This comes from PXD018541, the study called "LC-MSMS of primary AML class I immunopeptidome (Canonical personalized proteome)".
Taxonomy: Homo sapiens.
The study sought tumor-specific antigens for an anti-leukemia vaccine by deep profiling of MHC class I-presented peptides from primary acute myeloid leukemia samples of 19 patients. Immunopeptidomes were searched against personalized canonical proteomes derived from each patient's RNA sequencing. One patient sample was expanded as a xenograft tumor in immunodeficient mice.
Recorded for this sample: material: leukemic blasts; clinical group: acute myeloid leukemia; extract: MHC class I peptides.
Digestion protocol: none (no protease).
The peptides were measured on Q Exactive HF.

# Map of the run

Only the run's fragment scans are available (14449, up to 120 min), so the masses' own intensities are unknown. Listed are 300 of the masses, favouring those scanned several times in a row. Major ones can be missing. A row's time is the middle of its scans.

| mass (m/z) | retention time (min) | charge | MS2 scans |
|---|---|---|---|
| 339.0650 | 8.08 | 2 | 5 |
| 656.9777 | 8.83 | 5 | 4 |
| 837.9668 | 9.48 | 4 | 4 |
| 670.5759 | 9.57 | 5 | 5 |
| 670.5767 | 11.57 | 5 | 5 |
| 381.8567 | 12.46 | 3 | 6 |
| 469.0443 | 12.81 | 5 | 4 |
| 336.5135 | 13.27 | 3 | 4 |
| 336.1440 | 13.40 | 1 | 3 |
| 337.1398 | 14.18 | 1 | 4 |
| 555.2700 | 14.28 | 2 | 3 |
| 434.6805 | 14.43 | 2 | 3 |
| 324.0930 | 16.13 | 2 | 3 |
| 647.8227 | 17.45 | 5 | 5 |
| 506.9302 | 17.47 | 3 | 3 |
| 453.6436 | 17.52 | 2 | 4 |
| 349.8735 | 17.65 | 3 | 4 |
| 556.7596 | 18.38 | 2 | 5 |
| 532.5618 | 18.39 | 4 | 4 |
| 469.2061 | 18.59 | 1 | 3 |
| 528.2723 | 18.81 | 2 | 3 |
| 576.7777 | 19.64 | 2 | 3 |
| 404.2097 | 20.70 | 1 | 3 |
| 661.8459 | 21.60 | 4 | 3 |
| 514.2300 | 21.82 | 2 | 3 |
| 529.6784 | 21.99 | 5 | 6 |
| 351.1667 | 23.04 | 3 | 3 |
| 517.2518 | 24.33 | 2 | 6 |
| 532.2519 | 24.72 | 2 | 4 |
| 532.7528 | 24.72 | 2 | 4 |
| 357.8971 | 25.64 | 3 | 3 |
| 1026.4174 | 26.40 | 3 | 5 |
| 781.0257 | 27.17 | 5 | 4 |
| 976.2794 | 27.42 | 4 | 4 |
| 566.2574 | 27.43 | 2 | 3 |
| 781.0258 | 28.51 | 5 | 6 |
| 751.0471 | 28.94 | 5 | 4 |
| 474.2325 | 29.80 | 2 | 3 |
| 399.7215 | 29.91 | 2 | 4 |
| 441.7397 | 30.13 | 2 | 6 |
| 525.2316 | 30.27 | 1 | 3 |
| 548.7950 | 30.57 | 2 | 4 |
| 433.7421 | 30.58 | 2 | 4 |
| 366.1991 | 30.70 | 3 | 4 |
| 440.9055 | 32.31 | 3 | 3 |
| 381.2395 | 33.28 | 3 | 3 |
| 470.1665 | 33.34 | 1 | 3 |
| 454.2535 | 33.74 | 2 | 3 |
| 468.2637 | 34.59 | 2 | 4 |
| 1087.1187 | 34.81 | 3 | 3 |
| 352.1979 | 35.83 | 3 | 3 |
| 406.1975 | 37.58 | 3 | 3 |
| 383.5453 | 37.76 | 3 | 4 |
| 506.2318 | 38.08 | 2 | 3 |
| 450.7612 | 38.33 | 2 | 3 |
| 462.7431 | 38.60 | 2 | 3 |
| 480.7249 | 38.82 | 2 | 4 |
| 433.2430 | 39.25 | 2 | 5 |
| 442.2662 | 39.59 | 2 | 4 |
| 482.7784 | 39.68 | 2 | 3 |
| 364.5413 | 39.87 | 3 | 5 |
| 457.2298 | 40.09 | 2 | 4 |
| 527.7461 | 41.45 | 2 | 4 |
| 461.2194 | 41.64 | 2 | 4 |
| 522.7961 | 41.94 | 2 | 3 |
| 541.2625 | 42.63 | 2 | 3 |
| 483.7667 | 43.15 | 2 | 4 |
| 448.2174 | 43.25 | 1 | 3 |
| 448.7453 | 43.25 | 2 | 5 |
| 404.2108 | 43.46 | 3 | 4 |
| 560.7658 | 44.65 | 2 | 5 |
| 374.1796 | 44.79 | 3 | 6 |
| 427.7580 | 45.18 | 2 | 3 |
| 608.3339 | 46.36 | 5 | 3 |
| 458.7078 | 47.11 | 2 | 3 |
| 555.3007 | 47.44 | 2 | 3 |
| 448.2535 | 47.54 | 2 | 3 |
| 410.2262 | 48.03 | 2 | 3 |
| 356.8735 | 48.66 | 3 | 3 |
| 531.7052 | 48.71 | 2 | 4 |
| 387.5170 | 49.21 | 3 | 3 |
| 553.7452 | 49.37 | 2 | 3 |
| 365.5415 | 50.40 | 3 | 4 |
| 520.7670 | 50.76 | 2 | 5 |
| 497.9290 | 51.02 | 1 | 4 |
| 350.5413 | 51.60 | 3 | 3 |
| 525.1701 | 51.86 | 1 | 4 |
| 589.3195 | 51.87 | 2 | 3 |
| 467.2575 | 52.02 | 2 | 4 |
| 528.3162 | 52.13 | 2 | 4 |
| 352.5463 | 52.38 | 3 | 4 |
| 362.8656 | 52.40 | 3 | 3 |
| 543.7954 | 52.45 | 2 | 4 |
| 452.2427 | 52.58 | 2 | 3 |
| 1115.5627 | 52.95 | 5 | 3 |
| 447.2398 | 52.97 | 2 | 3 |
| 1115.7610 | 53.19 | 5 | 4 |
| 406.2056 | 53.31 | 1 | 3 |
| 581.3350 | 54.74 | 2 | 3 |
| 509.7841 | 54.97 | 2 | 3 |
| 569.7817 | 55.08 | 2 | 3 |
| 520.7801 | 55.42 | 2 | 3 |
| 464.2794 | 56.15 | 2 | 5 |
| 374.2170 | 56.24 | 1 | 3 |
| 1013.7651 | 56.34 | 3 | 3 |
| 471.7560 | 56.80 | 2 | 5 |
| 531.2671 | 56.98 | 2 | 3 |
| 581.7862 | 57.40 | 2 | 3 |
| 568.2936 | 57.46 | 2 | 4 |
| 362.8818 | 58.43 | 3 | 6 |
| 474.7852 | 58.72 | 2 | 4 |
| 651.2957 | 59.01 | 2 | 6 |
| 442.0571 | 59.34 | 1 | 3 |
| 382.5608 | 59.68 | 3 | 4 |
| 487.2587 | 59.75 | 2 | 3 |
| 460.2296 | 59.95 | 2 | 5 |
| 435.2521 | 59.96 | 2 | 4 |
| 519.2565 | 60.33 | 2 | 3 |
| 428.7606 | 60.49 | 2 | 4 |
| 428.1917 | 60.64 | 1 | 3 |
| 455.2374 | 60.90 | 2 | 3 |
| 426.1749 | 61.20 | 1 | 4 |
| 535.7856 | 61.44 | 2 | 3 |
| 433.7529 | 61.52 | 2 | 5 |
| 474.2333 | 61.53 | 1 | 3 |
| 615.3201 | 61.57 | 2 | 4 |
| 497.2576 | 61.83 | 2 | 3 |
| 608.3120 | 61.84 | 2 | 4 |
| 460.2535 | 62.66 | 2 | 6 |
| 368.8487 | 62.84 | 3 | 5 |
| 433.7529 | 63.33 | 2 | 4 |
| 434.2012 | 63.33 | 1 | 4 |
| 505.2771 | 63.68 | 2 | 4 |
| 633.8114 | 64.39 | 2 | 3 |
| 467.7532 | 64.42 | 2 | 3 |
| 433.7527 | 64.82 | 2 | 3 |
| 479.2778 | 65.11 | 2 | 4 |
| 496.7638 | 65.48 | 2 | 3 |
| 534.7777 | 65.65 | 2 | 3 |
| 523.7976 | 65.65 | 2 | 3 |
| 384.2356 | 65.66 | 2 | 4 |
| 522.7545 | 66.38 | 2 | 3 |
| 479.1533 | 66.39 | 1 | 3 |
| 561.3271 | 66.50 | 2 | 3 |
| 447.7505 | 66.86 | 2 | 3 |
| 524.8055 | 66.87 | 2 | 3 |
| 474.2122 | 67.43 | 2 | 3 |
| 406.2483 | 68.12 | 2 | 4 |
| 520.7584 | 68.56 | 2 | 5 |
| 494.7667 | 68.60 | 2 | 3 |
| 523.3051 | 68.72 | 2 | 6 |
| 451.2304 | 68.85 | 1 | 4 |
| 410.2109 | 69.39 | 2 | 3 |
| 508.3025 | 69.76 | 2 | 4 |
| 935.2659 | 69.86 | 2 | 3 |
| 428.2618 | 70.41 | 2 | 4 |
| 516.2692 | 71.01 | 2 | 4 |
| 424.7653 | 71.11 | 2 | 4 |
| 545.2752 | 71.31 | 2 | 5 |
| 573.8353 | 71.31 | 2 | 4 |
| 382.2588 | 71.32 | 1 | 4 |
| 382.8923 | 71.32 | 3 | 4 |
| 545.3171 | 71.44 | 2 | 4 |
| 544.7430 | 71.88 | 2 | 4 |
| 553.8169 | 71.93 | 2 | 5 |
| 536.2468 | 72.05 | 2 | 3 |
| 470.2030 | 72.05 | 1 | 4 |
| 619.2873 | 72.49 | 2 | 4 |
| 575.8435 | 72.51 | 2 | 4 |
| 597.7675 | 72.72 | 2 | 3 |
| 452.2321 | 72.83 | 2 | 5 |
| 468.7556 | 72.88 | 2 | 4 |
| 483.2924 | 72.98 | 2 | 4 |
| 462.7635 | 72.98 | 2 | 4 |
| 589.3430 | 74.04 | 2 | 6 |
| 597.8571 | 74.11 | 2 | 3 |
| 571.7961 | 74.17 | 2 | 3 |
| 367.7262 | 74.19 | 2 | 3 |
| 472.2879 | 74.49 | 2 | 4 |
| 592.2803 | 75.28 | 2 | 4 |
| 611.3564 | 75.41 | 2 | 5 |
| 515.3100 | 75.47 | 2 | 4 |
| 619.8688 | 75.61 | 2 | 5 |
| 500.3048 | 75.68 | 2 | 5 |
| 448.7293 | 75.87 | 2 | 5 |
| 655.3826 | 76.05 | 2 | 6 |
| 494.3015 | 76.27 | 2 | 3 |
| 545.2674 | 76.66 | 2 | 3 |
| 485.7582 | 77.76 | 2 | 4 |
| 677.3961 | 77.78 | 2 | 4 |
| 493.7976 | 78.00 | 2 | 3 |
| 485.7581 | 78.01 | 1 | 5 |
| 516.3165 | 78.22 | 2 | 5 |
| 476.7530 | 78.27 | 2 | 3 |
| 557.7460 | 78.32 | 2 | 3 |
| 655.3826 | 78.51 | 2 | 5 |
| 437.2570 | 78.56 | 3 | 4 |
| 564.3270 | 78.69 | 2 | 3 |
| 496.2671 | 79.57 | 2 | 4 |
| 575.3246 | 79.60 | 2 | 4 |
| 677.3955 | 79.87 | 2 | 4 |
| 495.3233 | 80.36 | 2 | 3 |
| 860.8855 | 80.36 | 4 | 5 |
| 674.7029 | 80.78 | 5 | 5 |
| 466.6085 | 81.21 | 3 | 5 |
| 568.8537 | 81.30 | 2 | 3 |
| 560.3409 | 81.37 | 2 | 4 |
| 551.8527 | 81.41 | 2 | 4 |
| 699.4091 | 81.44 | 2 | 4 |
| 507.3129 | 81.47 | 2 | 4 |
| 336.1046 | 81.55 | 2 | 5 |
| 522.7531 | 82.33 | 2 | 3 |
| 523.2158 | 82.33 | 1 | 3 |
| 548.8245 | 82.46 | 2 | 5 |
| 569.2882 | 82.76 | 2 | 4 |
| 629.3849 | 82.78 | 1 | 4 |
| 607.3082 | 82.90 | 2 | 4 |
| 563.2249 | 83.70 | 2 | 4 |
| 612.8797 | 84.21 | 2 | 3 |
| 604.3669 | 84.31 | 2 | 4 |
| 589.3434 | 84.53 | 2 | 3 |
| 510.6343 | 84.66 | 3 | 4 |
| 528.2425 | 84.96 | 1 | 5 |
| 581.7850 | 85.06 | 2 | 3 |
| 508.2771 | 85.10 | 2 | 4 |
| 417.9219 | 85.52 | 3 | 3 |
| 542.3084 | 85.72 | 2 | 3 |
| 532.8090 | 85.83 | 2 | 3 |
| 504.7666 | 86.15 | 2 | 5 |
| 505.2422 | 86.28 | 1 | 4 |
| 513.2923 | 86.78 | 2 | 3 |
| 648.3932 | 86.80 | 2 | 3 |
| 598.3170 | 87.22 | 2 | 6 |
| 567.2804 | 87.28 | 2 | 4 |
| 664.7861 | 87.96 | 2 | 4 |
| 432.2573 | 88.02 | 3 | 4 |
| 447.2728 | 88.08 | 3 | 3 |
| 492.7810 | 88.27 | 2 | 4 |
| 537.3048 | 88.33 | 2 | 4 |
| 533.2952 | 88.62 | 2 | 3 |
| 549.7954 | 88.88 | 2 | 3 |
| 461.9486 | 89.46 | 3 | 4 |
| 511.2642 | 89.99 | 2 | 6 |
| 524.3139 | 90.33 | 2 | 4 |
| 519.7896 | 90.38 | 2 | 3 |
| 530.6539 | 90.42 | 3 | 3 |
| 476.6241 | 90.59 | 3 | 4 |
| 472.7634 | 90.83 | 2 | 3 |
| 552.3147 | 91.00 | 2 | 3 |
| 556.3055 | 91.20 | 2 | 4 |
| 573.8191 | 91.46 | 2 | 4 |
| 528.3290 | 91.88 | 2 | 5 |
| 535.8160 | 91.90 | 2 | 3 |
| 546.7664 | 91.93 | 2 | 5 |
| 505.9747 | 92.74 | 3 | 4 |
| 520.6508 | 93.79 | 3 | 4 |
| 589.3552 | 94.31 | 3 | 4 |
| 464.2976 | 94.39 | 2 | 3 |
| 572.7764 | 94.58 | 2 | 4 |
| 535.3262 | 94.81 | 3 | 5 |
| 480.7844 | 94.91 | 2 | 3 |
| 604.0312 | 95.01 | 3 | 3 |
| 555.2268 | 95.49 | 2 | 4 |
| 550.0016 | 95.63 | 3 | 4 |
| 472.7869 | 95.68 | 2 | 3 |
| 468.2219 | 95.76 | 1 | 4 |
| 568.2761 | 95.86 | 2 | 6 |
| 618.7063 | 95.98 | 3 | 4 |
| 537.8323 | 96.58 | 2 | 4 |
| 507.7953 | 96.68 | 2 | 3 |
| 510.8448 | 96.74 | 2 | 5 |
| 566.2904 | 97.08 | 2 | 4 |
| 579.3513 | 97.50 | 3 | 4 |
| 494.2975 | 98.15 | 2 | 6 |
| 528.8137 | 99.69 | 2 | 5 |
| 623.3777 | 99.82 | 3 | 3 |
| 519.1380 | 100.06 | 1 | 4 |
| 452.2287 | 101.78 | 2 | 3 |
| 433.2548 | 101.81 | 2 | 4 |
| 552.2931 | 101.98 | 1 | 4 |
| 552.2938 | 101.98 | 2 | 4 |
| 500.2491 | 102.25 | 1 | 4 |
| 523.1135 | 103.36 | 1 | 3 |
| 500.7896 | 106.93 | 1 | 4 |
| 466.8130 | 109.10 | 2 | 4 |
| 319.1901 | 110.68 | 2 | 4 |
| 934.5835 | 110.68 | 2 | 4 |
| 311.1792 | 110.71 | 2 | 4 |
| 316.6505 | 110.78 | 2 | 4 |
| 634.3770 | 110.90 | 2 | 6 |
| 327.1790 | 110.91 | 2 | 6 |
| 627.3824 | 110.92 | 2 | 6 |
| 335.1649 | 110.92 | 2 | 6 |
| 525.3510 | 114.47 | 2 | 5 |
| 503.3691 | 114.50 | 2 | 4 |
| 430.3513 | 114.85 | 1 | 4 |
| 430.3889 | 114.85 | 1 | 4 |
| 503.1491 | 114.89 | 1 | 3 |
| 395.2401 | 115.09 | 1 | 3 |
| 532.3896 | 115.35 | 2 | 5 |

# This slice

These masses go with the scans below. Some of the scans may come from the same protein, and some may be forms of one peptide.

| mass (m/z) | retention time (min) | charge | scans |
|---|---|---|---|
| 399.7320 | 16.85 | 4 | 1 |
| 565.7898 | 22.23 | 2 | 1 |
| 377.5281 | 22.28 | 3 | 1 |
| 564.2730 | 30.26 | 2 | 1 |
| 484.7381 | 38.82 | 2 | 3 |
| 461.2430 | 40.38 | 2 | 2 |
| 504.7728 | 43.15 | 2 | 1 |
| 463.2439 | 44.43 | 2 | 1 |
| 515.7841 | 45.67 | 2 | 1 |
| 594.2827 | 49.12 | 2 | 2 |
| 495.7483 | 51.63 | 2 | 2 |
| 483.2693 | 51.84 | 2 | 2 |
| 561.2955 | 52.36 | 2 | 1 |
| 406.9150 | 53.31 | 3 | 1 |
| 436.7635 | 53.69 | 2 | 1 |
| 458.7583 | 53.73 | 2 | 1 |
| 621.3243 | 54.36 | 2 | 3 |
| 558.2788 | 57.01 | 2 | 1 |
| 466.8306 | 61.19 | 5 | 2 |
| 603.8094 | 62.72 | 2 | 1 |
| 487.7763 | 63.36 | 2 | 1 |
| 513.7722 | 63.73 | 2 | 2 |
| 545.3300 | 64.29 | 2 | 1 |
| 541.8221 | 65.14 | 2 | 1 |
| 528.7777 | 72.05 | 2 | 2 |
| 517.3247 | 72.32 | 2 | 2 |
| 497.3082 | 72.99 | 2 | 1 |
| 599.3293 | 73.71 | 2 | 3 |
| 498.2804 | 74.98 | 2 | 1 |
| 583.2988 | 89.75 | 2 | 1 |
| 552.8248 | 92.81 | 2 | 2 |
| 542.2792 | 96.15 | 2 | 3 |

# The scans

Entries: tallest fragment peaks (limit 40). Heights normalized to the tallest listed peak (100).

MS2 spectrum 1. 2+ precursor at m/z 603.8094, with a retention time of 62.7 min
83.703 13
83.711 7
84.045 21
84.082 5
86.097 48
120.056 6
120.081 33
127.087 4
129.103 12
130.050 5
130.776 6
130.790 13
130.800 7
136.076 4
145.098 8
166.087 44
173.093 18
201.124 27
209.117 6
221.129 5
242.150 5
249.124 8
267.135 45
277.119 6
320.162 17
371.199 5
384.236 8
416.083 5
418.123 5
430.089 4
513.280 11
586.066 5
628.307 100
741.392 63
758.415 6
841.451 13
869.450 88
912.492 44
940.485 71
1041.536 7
Match: RQVEDLQATF (very high)
What each peak is: [(166.087, "y1"), (267.135, "y2"), (384.236, "b3"), (513.280, "b4"), (628.307, "b5"), (741.392, "b6"), (371.199, "b6^2"), (869.450, "b7"), (940.485, "b8"), (1041.536, "b9"), (249.124, "y2-18"), (320.162, "y3-18"), (841.451, "a7"), (912.492, "a8"), (145.098, "int. AT-28"), (173.093, "int. AT"), (242.150, "int. LQ"), (84.045, "immonium E-18"), (86.097, "immonium L/I"), (120.081, "immonium F")]

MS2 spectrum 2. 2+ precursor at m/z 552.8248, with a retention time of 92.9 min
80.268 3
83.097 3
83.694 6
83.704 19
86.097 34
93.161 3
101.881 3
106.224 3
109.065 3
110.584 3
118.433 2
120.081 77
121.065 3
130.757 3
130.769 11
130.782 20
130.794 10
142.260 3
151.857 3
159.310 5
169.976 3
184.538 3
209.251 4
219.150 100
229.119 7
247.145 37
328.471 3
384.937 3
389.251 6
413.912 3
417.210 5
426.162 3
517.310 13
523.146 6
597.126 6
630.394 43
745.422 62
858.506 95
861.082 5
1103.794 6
Match: FVIDLQTRL (very high)
What each peak is: [(389.251, "y3"), (517.310, "y4"), (630.394, "y5"), (745.422, "y6"), (858.506, "y7"), (247.145, "b2"), (219.150, "a2"), (229.119, "int. ID"), (86.097, "immonium L/I"), (120.081, "immonium F")]

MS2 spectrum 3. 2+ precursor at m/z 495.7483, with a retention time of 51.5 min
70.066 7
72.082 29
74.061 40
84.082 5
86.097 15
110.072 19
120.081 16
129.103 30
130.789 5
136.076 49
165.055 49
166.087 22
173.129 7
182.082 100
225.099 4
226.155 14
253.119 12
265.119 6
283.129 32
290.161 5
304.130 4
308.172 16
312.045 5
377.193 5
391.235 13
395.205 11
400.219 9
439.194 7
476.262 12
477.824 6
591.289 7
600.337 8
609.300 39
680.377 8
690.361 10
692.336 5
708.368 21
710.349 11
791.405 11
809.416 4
Match: GLHSVDVTY (very high)
What each peak is: [(182.082, "y1"), (283.129, "y2"), (308.172, "b3"), (395.205, "b4"), (609.300, "b6"), (708.368, "b7"), (809.416, "b8"), (265.119, "y2-18"), (290.161, "b3-18"), (377.193, "b4-18"), (476.262, "b5-18"), (591.289, "b6-18"), (690.361, "b7-18"), (791.405, "b8-18"), (680.377, "a7"), (225.099, "int. HS"), (439.194, "int. HSVD"), (72.082, "immonium V"), (74.061, "immonium T"), (86.097, "immonium L/I"), (110.072, "immonium H"), (136.076, "immonium Y")]

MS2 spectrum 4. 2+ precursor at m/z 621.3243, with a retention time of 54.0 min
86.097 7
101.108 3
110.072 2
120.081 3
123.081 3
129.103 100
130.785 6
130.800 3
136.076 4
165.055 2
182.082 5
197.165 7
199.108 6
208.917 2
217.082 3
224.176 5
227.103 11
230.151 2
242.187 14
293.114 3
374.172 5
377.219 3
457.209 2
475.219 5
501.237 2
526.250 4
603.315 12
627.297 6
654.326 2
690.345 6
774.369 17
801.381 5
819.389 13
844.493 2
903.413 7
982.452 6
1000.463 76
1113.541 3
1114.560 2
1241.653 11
Match: KLPEFTKSEY (very high)
What each peak is: [(182.082, "y1"), (526.250, "y4"), (627.297, "y5"), (774.369, "y6"), (903.413, "y7"), (1000.463, "y8"), (1113.541, "y9"), (242.187, "b2"), (844.493, "b7"), (293.114, "y2-18"), (982.452, "y8-18"), (224.176, "b2-18"), (101.108, "a1"), (199.108, "int. PE-28"), (217.082, "int. SE"), (227.103, "int. PE"), (230.151, "int. TK"), (374.172, "int. PEF"), (377.219, "int. FTK"), (475.219, "int. PEFT"), (603.315, "int. PEFTK"), (690.345, "int. PEFTKS"), (86.097, "immonium L/I"), (120.081, "immonium F"), (136.076, "immonium Y")]

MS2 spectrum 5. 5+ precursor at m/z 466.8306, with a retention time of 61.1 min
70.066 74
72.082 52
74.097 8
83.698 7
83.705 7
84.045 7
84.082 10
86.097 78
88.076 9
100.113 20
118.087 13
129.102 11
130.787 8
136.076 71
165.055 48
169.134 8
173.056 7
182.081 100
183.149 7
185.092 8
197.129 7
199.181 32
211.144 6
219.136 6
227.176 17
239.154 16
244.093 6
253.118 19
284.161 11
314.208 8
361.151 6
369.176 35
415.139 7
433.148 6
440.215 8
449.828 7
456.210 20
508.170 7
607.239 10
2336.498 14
Match: unidentified

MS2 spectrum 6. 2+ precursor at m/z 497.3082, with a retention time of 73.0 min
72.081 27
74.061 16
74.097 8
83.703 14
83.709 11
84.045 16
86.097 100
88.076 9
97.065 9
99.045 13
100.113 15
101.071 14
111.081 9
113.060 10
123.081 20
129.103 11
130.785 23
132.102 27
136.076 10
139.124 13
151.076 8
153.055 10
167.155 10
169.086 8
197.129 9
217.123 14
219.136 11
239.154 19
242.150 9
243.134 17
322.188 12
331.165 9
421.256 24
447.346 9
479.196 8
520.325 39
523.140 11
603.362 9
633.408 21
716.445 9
Match: LAHVVITQL (very high)
What each peak is: [(132.102, "y1"), (322.188, "b3"), (421.256, "b4"), (520.325, "b5"), (633.408, "b6"), (242.150, "y2-18"), (243.134, "y2-17"), (716.445, "b7-18"), (72.081, "immonium V"), (74.061, "immonium T"), (84.045, "immonium Q-17"), (86.097, "immonium L/I"), (101.071, "immonium Q")]

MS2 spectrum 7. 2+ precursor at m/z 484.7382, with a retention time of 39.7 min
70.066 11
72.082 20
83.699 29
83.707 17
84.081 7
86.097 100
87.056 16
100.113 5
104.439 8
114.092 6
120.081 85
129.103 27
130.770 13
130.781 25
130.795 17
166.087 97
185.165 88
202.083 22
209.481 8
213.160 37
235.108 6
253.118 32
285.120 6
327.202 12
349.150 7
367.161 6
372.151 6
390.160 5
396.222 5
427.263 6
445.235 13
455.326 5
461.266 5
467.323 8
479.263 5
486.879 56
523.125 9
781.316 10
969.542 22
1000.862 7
Match: IVNSTSNSF (very high)
What each peak is: [(166.087, "y1"), (253.118, "y2"), (367.161, "y3"), (213.160, "b2"), (327.202, "b3"), (235.108, "y2-18"), (349.150, "y3-18"), (396.222, "b4-18"), (185.165, "a2"), (202.083, "int. NS"), (390.160, "int. NSTS"), (72.082, "immonium V"), (86.097, "immonium L/I"), (87.056, "immonium N"), (120.081, "immonium F")]

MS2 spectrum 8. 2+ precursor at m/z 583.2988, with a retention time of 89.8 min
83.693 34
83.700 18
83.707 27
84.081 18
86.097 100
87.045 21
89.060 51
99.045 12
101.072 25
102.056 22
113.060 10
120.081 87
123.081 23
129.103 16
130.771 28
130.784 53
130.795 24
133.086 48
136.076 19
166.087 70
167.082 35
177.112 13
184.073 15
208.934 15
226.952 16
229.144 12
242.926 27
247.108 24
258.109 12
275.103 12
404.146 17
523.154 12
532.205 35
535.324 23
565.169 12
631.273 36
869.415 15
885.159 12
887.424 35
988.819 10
Match: [Gln->pyro-Glu]-QYEQVKQLF (very high)
What each peak is: [(166.087, "y1"), (535.324, "y4"), (275.103, "b2"), (404.146, "b3"), (532.205, "b4"), (631.273, "b5"), (887.424, "b7"), (869.415, "b7-18"), (247.108, "a2"), (258.109, "int. EQ"), (84.081, "immonium K-17"), (86.097, "immonium L/I"), (101.072, "immonium Q"), (102.056, "immonium E"), (120.081, "immonium F"), (136.076, "immonium Y")]

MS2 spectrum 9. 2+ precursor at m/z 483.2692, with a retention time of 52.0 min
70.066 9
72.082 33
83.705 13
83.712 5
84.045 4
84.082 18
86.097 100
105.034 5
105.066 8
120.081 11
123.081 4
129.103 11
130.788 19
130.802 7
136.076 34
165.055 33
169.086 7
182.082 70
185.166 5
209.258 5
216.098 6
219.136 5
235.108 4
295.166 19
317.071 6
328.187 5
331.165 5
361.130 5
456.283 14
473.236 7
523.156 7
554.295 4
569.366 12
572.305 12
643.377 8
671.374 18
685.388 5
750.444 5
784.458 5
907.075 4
Match: SQKEVVLY (very high)
What each peak is: [(182.082, "y1"), (295.166, "y2"), (750.444, "y6"), (216.098, "b2"), (473.236, "b4"), (572.305, "b5"), (671.374, "b6"), (784.458, "b7"), (554.295, "b5-18"), (643.377, "a6"), (328.187, "int. EVV"), (456.283, "int. KEVV"), (72.082, "immonium V"), (84.045, "immonium E-18"), (84.082, "immonium K-17"), (86.097, "immonium L/I"), (136.076, "immonium Y")]

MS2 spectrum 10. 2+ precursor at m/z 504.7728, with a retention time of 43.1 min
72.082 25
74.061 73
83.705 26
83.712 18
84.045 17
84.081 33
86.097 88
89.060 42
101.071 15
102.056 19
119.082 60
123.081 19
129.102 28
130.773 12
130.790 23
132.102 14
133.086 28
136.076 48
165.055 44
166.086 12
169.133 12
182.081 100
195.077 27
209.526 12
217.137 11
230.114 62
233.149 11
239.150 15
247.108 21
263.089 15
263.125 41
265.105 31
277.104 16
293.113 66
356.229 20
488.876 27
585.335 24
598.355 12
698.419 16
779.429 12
Match: TQQKVLEY (very high)
What each peak is: [(182.081, "y1"), (779.429, "y6"), (230.114, "b2"), (585.335, "b5"), (698.419, "b6"), (293.113, "y2-18"), (74.061, "a1"), (356.229, "int. QKV"), (72.082, "immonium V"), (84.045, "immonium E-18"), (84.081, "immonium K-17"), (86.097, "immonium L/I"), (101.071, "immonium Q"), (102.056, "immonium E"), (136.076, "immonium Y")]

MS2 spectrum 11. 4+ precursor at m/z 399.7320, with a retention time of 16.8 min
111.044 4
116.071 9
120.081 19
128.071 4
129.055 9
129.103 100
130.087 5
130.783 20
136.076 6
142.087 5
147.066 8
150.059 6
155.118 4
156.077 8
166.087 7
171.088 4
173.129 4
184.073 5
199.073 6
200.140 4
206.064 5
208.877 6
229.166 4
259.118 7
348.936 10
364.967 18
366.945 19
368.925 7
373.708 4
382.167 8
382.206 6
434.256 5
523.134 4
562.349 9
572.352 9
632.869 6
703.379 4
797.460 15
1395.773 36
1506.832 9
Match: no confident match

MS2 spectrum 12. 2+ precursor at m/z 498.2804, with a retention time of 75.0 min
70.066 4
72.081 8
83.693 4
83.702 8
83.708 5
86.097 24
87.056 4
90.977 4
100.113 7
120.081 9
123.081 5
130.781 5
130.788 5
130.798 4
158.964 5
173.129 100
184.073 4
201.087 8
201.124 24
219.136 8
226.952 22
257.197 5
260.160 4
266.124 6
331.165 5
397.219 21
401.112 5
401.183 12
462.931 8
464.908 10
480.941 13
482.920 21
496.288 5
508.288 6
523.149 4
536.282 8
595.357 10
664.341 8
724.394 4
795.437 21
Match: SIAEVVHQL (very high)
What each peak is: [(260.160, "y2"), (397.219, "y3"), (496.288, "y4"), (595.357, "y5"), (724.394, "y6"), (795.437, "y7"), (201.124, "b2"), (173.129, "a2"), (201.087, "int. AE"), (266.124, "int. HQ"), (72.081, "immonium V"), (86.097, "immonium L/I")]

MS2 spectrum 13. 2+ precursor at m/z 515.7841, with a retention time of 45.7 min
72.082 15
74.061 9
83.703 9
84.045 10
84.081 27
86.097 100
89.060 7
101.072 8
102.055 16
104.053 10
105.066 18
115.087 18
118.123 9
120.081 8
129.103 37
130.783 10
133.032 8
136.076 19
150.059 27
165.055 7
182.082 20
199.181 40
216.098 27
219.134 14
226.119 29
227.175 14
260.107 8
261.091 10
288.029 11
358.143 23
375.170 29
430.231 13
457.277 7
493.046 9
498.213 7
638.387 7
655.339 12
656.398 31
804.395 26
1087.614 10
Match: ILKATEPQM (high)
What each peak is: [(150.059, "y1"), (375.170, "y3"), (804.395, "y7"), (227.175, "b2"), (656.398, "b6"), (260.107, "y2-18"), (261.091, "y2-17"), (358.143, "y3-17"), (638.387, "b6-18"), (199.181, "a2"), (226.119, "int. PQ"), (430.231, "int. KATE"), (74.061, "immonium T"), (84.045, "immonium E-18"), (84.081, "immonium K-17"), (86.097, "immonium L/I"), (101.072, "immonium Q"), (102.055, "immonium E"), (104.053, "immonium M")]

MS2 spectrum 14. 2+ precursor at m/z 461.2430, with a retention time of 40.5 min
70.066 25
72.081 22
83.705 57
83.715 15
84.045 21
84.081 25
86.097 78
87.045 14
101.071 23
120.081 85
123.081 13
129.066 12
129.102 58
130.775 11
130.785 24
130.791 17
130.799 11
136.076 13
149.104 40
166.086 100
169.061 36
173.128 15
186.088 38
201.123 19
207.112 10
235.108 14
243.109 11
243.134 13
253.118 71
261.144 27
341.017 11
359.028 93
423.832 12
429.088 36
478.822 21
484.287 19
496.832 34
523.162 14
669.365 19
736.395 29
Match: GQKLGGQSF (high)
What each peak is: [(166.086, "y1"), (253.118, "y2"), (736.395, "y7"), (186.088, "b2"), (484.287, "b5"), (669.365, "b7"), (235.108, "y2-18"), (169.061, "b2-17"), (243.109, "int. GGQ"), (84.045, "immonium Q-17"), (84.081, "immonium K-17"), (86.097, "immonium L/I"), (101.071, "immonium Q"), (120.081, "immonium F")]

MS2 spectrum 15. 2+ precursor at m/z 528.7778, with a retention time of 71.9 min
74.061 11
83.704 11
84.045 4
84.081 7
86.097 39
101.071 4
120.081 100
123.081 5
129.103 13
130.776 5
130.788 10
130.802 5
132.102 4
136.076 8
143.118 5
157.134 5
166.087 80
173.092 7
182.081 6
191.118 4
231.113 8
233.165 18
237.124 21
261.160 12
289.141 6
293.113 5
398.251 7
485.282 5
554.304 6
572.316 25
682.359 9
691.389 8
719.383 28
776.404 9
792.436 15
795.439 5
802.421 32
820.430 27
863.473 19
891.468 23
Match: RLQSSFTAF (very high)
What each peak is: [(166.087, "y1"), (237.124, "y2"), (398.251, "b3"), (485.282, "b4"), (572.316, "b5"), (719.383, "b6"), (820.430, "b7"), (891.468, "b8"), (554.304, "b5-18"), (802.421, "b7-18"), (691.389, "a6"), (792.436, "a7"), (863.473, "a8"), (173.092, "int. TA"), (74.061, "immonium T"), (84.045, "immonium Q-17"), (86.097, "immonium L/I"), (101.071, "immonium Q"), (120.081, "immonium F")]

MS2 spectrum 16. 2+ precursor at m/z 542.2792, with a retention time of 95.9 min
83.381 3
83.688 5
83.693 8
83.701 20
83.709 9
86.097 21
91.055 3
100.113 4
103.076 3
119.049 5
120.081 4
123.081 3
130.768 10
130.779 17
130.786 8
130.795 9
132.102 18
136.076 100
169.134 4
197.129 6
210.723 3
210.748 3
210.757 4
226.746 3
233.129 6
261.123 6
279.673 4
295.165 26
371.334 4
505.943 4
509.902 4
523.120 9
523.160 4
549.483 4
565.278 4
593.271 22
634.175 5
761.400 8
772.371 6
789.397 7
Match: PYFNAPVYL (very high)
What each peak is: [(132.102, "y1"), (295.165, "y2"), (261.123, "b2"), (593.271, "b5"), (789.397, "b7"), (772.371, "b7-17"), (233.129, "a2"), (565.278, "a5"), (761.400, "a7"), (169.134, "int. PV-28"), (197.129, "int. PV"), (86.097, "immonium L/I"), (120.081, "immonium F"), (136.076, "immonium Y")]

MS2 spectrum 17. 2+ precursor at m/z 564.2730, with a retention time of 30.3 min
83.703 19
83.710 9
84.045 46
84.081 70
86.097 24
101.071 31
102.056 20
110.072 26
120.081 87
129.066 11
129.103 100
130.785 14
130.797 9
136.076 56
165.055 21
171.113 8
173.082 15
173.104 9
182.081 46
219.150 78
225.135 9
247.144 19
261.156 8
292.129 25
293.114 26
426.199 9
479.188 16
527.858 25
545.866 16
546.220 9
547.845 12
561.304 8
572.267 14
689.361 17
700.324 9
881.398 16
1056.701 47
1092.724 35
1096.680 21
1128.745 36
Match: FVKDAQEQY (very high)
What each peak is: [(182.081, "y1"), (881.398, "y7"), (247.144, "b2"), (561.304, "b5"), (689.361, "b6"), (292.129, "y2-18"), (293.114, "y2-17"), (219.150, "a2"), (84.045, "immonium E-18"), (84.081, "immonium K-17"), (101.071, "immonium Q"), (102.056, "immonium E"), (120.081, "immonium F"), (136.076, "immonium Y")]

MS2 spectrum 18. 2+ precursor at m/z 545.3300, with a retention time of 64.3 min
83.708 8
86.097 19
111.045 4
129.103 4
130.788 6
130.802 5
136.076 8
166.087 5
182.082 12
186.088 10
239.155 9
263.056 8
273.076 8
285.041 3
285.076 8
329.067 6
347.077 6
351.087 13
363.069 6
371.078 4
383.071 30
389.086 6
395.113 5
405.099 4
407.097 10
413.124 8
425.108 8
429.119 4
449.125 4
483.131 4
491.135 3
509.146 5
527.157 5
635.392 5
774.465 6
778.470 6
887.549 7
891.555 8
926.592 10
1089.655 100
Match: GQIRLRALY (high)
What each peak is: [(182.082, "y1"), (635.392, "y5"), (186.088, "b2"), (774.465, "y6-17"), (887.549, "y7-17"), (778.470, "b7-17"), (891.555, "b8-17"), (1089.655, "precursor"), (86.097, "immonium L/I"), (136.076, "immonium Y")]

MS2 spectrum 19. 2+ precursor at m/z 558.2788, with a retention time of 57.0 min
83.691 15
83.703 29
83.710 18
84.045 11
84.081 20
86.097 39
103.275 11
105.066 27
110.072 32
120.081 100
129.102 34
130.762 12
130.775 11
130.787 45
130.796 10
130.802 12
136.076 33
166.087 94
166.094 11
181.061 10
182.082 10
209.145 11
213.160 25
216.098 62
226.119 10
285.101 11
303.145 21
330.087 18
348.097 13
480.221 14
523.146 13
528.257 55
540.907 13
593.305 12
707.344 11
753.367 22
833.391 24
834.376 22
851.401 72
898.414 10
Match: VQHDLNSGVF (very high)
What each peak is: [(166.087, "y1"), (480.221, "b4"), (593.305, "b5"), (707.344, "b6"), (851.401, "b8"), (833.391, "b8-18"), (834.376, "b8-17"), (84.045, "immonium Q-17"), (86.097, "immonium L/I"), (110.072, "immonium H"), (120.081, "immonium F")]

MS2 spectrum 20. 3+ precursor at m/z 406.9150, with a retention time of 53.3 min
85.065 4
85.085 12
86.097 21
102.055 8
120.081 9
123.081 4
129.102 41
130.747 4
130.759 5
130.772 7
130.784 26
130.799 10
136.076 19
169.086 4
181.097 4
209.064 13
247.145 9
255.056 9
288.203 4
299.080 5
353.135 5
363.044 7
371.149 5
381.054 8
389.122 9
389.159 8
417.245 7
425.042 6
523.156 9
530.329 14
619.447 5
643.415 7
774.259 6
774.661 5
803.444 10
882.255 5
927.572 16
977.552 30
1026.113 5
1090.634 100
Match: KYQRILERL (very high)
What each peak is: [(288.203, "y2"), (417.245, "y3"), (530.329, "y4"), (643.415, "y5"), (927.572, "y7"), (1090.634, "y8"), (86.097, "immonium L/I"), (102.055, "immonium E"), (136.076, "immonium Y")]

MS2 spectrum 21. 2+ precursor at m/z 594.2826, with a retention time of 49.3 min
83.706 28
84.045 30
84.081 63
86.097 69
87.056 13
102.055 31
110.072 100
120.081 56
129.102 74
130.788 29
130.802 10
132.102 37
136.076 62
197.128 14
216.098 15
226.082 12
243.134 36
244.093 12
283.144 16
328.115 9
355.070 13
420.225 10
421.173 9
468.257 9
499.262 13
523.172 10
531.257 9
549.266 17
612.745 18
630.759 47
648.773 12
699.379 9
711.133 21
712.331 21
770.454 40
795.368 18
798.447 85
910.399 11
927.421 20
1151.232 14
Match: KYQEYTNEL (very high)
What each peak is: [(132.102, "y1"), (420.225, "b3"), (549.266, "b4"), (712.331, "b5"), (927.421, "b7"), (243.134, "y2-18"), (531.257, "b4-18"), (795.368, "b6-18"), (910.399, "b7-17"), (421.173, "int. YQE"), (84.045, "immonium E-18"), (84.081, "immonium K-17"), (86.097, "immonium L/I"), (87.056, "immonium N"), (102.055, "immonium E"), (136.076, "immonium Y")]

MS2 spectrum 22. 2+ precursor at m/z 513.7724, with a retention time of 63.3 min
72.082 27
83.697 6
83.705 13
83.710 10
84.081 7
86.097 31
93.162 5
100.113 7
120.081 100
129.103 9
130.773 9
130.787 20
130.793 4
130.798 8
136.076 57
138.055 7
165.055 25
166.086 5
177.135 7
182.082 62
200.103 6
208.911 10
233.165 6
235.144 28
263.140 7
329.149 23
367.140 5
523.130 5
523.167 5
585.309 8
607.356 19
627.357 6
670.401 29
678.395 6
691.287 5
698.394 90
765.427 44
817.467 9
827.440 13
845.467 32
Match: AQGRTALFY (very high)
What each peak is: [(182.082, "y1"), (329.149, "y2"), (827.440, "y7"), (200.103, "b2"), (585.309, "b6"), (698.394, "b7"), (845.467, "b8"), (670.401, "a7"), (817.467, "a8"), (86.097, "immonium L/I"), (120.081, "immonium F"), (136.076, "immonium Y")]

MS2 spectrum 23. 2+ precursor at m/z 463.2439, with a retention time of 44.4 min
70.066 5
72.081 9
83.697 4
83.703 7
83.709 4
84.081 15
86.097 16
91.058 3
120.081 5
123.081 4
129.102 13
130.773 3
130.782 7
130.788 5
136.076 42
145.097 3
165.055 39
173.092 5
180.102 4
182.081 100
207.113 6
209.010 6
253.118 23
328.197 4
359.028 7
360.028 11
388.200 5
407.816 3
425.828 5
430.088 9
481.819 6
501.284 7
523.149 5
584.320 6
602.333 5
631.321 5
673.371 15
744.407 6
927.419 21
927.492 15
Match: AGKMITAAY (very high)
What each peak is: [(182.081, "y1"), (253.118, "y2"), (388.200, "b4"), (501.284, "b5"), (602.333, "b6"), (673.371, "b7"), (744.407, "b8"), (584.320, "b6-18"), (145.097, "int. TA-28"), (173.092, "int. TA"), (84.081, "immonium K-17"), (86.097, "immonium L/I"), (136.076, "immonium Y")]

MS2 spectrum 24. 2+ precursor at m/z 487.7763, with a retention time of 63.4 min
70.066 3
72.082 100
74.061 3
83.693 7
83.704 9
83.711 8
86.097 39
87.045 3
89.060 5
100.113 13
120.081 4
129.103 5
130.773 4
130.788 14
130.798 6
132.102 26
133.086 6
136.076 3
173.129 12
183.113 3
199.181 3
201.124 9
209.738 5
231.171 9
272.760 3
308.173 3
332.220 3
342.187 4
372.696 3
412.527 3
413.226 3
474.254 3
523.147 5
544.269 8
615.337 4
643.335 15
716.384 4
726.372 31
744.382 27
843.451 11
Match: GQRAMVTVL (very high)
What each peak is: [(132.102, "y1"), (231.171, "y2"), (332.220, "y3"), (342.187, "b3"), (413.226, "b4"), (544.269, "b5"), (643.335, "b6"), (744.382, "b7"), (372.696, "b7^2"), (843.451, "b8"), (726.372, "b7-18"), (615.337, "a6"), (716.384, "a7"), (173.129, "int. VT-28"), (183.113, "int. VT-18"), (201.124, "int. VT"), (72.082, "immonium V"), (74.061, "immonium T"), (86.097, "immonium L/I")]

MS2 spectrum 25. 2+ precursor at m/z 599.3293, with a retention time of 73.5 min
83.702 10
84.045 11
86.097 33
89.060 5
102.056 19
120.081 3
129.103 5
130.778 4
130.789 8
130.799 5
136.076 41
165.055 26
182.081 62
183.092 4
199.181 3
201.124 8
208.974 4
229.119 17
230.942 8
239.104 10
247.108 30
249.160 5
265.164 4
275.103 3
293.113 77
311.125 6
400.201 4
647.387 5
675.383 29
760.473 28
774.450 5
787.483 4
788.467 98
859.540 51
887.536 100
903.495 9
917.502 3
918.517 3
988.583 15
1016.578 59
Match: LIREYIVEY (very high)
What each peak is: [(182.081, "y1"), (311.125, "y2"), (675.383, "b5"), (788.467, "b6"), (887.536, "b7"), (1016.578, "b8"), (293.113, "y2-18"), (199.181, "a2"), (647.387, "a5"), (760.473, "a6"), (859.540, "a7"), (988.583, "a8"), (201.124, "int. VE-28"), (229.119, "int. VE"), (84.045, "immonium E-18"), (86.097, "immonium L/I"), (102.056, "immonium E"), (136.076, "immonium Y")]

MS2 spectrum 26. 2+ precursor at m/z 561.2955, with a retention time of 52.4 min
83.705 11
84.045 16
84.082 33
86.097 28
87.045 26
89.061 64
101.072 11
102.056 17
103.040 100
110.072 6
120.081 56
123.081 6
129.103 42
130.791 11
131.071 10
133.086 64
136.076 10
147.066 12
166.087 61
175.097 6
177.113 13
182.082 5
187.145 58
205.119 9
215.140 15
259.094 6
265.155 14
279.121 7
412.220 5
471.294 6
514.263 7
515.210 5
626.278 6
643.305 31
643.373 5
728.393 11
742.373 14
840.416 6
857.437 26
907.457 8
Match: TLKQQEEVF (very high)
What each peak is: [(166.087, "y1"), (265.155, "y2"), (907.457, "y7"), (215.140, "b2"), (471.294, "b4"), (728.393, "b6"), (857.437, "b7"), (840.416, "b7-17"), (187.145, "a2"), (514.263, "int. KQQE"), (515.210, "int. QQEE"), (84.045, "immonium E-18"), (84.082, "immonium K-17"), (86.097, "immonium L/I"), (101.072, "immonium Q"), (102.056, "immonium E"), (120.081, "immonium F")]

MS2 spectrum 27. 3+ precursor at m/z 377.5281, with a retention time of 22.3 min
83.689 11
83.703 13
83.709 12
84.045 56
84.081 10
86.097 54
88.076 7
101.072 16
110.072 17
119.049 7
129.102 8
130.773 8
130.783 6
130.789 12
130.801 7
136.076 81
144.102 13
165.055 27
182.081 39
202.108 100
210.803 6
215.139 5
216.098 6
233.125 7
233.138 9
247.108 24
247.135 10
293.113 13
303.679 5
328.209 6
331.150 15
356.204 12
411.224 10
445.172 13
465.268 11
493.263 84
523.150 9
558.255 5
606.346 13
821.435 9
Match: RQAHLTNQY (very high)
What each peak is: [(182.081, "y1"), (356.204, "b3"), (493.263, "b4"), (247.135, "b4^2"), (606.346, "b5"), (303.679, "b5^2"), (821.435, "b7"), (411.224, "b7^2"), (293.113, "y2-17"), (328.209, "a3"), (465.268, "a4"), (215.139, "int. LT"), (216.098, "int. TN"), (84.045, "immonium Q-17"), (86.097, "immonium L/I"), (101.072, "immonium Q"), (110.072, "immonium H"), (136.076, "immonium Y")]

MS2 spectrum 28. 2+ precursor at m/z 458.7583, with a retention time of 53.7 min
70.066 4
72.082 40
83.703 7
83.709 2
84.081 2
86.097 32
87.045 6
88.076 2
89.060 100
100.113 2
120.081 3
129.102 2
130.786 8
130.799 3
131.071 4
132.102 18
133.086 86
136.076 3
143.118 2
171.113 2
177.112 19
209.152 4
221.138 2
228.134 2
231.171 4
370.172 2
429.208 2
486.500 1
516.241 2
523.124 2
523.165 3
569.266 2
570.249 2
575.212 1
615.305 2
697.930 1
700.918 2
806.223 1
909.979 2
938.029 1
Match: VQNSSVAVL (very high)
What each peak is: [(132.102, "y1"), (231.171, "y2"), (228.134, "b2"), (429.208, "b4"), (516.241, "b5"), (615.305, "b6"), (72.082, "immonium V"), (86.097, "immonium L/I")]

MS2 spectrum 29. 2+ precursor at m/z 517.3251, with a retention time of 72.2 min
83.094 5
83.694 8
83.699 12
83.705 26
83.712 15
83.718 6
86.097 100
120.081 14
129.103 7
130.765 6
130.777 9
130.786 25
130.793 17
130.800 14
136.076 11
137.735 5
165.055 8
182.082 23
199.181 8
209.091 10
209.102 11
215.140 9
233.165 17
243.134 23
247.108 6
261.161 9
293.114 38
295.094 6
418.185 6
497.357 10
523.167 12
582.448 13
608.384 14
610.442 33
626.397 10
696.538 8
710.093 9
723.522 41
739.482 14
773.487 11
Match: unidentified

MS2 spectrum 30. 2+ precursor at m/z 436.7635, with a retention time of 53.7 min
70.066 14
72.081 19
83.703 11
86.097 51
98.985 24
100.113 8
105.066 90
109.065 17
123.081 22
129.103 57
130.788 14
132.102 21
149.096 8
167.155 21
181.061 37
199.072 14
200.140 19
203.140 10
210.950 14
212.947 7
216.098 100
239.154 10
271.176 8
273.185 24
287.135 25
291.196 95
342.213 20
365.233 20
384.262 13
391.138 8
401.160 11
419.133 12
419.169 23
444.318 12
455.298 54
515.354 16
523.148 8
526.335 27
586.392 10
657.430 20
Match: SQAAAKLAL (very high)
What each peak is: [(132.102, "y1"), (203.140, "y2"), (444.318, "y4"), (515.354, "y5"), (586.392, "y6"), (657.430, "y7"), (216.098, "b2"), (287.135, "b3"), (199.072, "b2-17"), (271.176, "int. AAK"), (342.213, "int. AAAK"), (384.262, "int. AAKL"), (86.097, "immonium L/I")]

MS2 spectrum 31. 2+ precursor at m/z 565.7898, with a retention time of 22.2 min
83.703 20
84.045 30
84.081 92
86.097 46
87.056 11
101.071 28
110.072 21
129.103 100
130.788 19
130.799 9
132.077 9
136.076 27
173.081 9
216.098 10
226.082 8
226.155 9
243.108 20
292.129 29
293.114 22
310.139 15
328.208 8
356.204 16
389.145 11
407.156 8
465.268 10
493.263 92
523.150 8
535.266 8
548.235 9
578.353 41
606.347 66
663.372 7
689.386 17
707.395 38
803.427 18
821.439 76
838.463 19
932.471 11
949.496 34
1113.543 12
Same neutral mass as scan 27, in a different charge state and at about the same time. The peaks in common include that scan's b3, b4, b5 and b7.
Match: RQAHLTNQY (very high)
What each peak is: [(310.139, "y2"), (356.204, "b3"), (493.263, "b4"), (606.347, "b5"), (707.395, "b6"), (821.439, "b7"), (949.496, "b8"), (292.129, "y2-18"), (293.114, "y2-17"), (407.156, "y3-17"), (689.386, "b6-18"), (803.427, "b7-18"), (932.471, "b8-17"), (328.208, "a3"), (465.268, "a4"), (578.353, "a5"), (216.098, "int. TN"), (243.108, "int. NQ"), (84.045, "immonium Q-17"), (86.097, "immonium L/I"), (87.056, "immonium N"), (101.071, "immonium Q"), (110.072, "immonium H"), (136.076, "immonium Y")]

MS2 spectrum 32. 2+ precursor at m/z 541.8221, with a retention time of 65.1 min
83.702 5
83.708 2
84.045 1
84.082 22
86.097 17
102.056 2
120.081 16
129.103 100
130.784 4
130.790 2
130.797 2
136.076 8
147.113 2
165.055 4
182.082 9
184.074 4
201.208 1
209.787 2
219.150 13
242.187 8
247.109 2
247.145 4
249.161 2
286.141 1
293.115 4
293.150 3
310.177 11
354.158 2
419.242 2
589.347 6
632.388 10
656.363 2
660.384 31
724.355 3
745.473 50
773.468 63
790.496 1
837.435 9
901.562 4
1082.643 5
Match: RVYLGALKY (very high)
What each peak is: [(182.082, "y1"), (310.177, "y2"), (419.242, "b3"), (589.347, "b5"), (660.384, "b6"), (773.468, "b7"), (901.562, "b8"), (293.150, "y2-17"), (632.388, "a6"), (745.473, "a7"), (1082.643, "precursor"), (84.082, "immonium K-17"), (86.097, "immonium L/I"), (136.076, "immonium Y")]

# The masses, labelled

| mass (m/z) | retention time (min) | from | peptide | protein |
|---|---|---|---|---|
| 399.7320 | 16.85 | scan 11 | no label | - |
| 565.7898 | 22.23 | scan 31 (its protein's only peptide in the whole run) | RQAHLTNQY | PABPC1 (rests on one peptide) |
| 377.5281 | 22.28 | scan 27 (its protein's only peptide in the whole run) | RQAHLTNQY | PABPC1 (rests on one peptide) |
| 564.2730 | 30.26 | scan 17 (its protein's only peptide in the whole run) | FVKDAQEQY | DIAPH1 (rests on one peptide) |
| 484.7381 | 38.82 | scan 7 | IVNSTSNSF | PARP14 |
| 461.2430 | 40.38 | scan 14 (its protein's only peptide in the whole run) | GQKLGGQSF | KICS2 (rests on one peptide) |
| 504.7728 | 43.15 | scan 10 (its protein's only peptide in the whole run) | TQQKVLEY | CEBPE (rests on one peptide) |
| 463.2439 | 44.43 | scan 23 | AGKMITAAY | RBM39 |
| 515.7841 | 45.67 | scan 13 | ILKATEPQM | PRPF8 |
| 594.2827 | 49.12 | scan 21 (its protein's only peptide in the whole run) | KYQEYTNEL | TBK1 (rests on one peptide) |
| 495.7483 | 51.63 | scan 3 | GLHSVDVTY | FLNA |
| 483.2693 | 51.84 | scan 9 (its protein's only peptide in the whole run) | SQKEVVLY | CTU1 (rests on one peptide) |
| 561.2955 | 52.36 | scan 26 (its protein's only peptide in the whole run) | TLKQQEEVF | RSRC2 (rests on one peptide) |
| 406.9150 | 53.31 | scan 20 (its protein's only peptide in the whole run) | KYQRILERL | OPA1 (rests on one peptide) |
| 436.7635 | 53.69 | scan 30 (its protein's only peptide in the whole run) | SQAAAKLAL | GATAD2B (rests on one peptide) |
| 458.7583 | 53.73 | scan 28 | VQNSSVAVL | ANKRD17 |
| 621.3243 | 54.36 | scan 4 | KLPEFTKSEY | KLHL24 |
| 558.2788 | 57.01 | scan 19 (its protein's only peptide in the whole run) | VQHDLNSGVF | HCN2 (or a close relative) (rests on one peptide) |
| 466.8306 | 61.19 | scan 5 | no label | - |
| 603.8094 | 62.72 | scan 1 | RQVEDLQATF | PLIN3 |
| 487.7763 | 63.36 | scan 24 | GQRAMVTVL | ITGA2B |
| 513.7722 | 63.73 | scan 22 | AQGRTALFY | AGAP2 |
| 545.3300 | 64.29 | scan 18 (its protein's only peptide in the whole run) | GQIRLRALY | GLE1 (rests on one peptide) |
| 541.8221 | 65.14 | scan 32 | RVYLGALKY | PRPF8 |
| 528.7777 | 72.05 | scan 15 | RLQSSFTAF | SORL1 |
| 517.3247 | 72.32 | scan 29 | no label | - |
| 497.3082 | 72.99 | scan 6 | LAHVVITQL | AGAP2 |
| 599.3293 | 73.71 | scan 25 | LIREYIVEY | SORL1 |
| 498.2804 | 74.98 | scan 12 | SIAEVVHQL | GAK |
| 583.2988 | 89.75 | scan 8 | [Gln->pyro-Glu]-QYEQVKQLF | CNOT1 |
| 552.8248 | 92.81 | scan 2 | FVIDLQTRL | RBM39 |
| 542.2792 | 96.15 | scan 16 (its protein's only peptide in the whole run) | PYFNAPVYL | GAR1 (rests on one peptide) |

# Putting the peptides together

- Scans 2 and 23: 2 peptides of RNA-binding protein 39 (RBM39, Q14498). These scans cover residues 395-403 and 497-505 of its 530 residues.
- Scans 6 and 22: 2 peptides of Arf-GAP with GTPase, ANK repeat and PH domain-containing protein 2 (AGAP2, Q99490). These scans cover residues 1101-1109 and 1122-1130 of its 1192 residues.
- Scans 13 and 32: 2 peptides of Pre-mRNA-processing-splicing factor 8 (PRPF8, Q6P2Q9). These scans cover residues 86-94 and 1906-1914 of its 2335 residues.
- Scans 15 and 25: 2 peptides of Sortilin-related receptor (SORL1, Q92673). These scans cover residues 1682-1690 and 2164-2172 of its 2214 residues.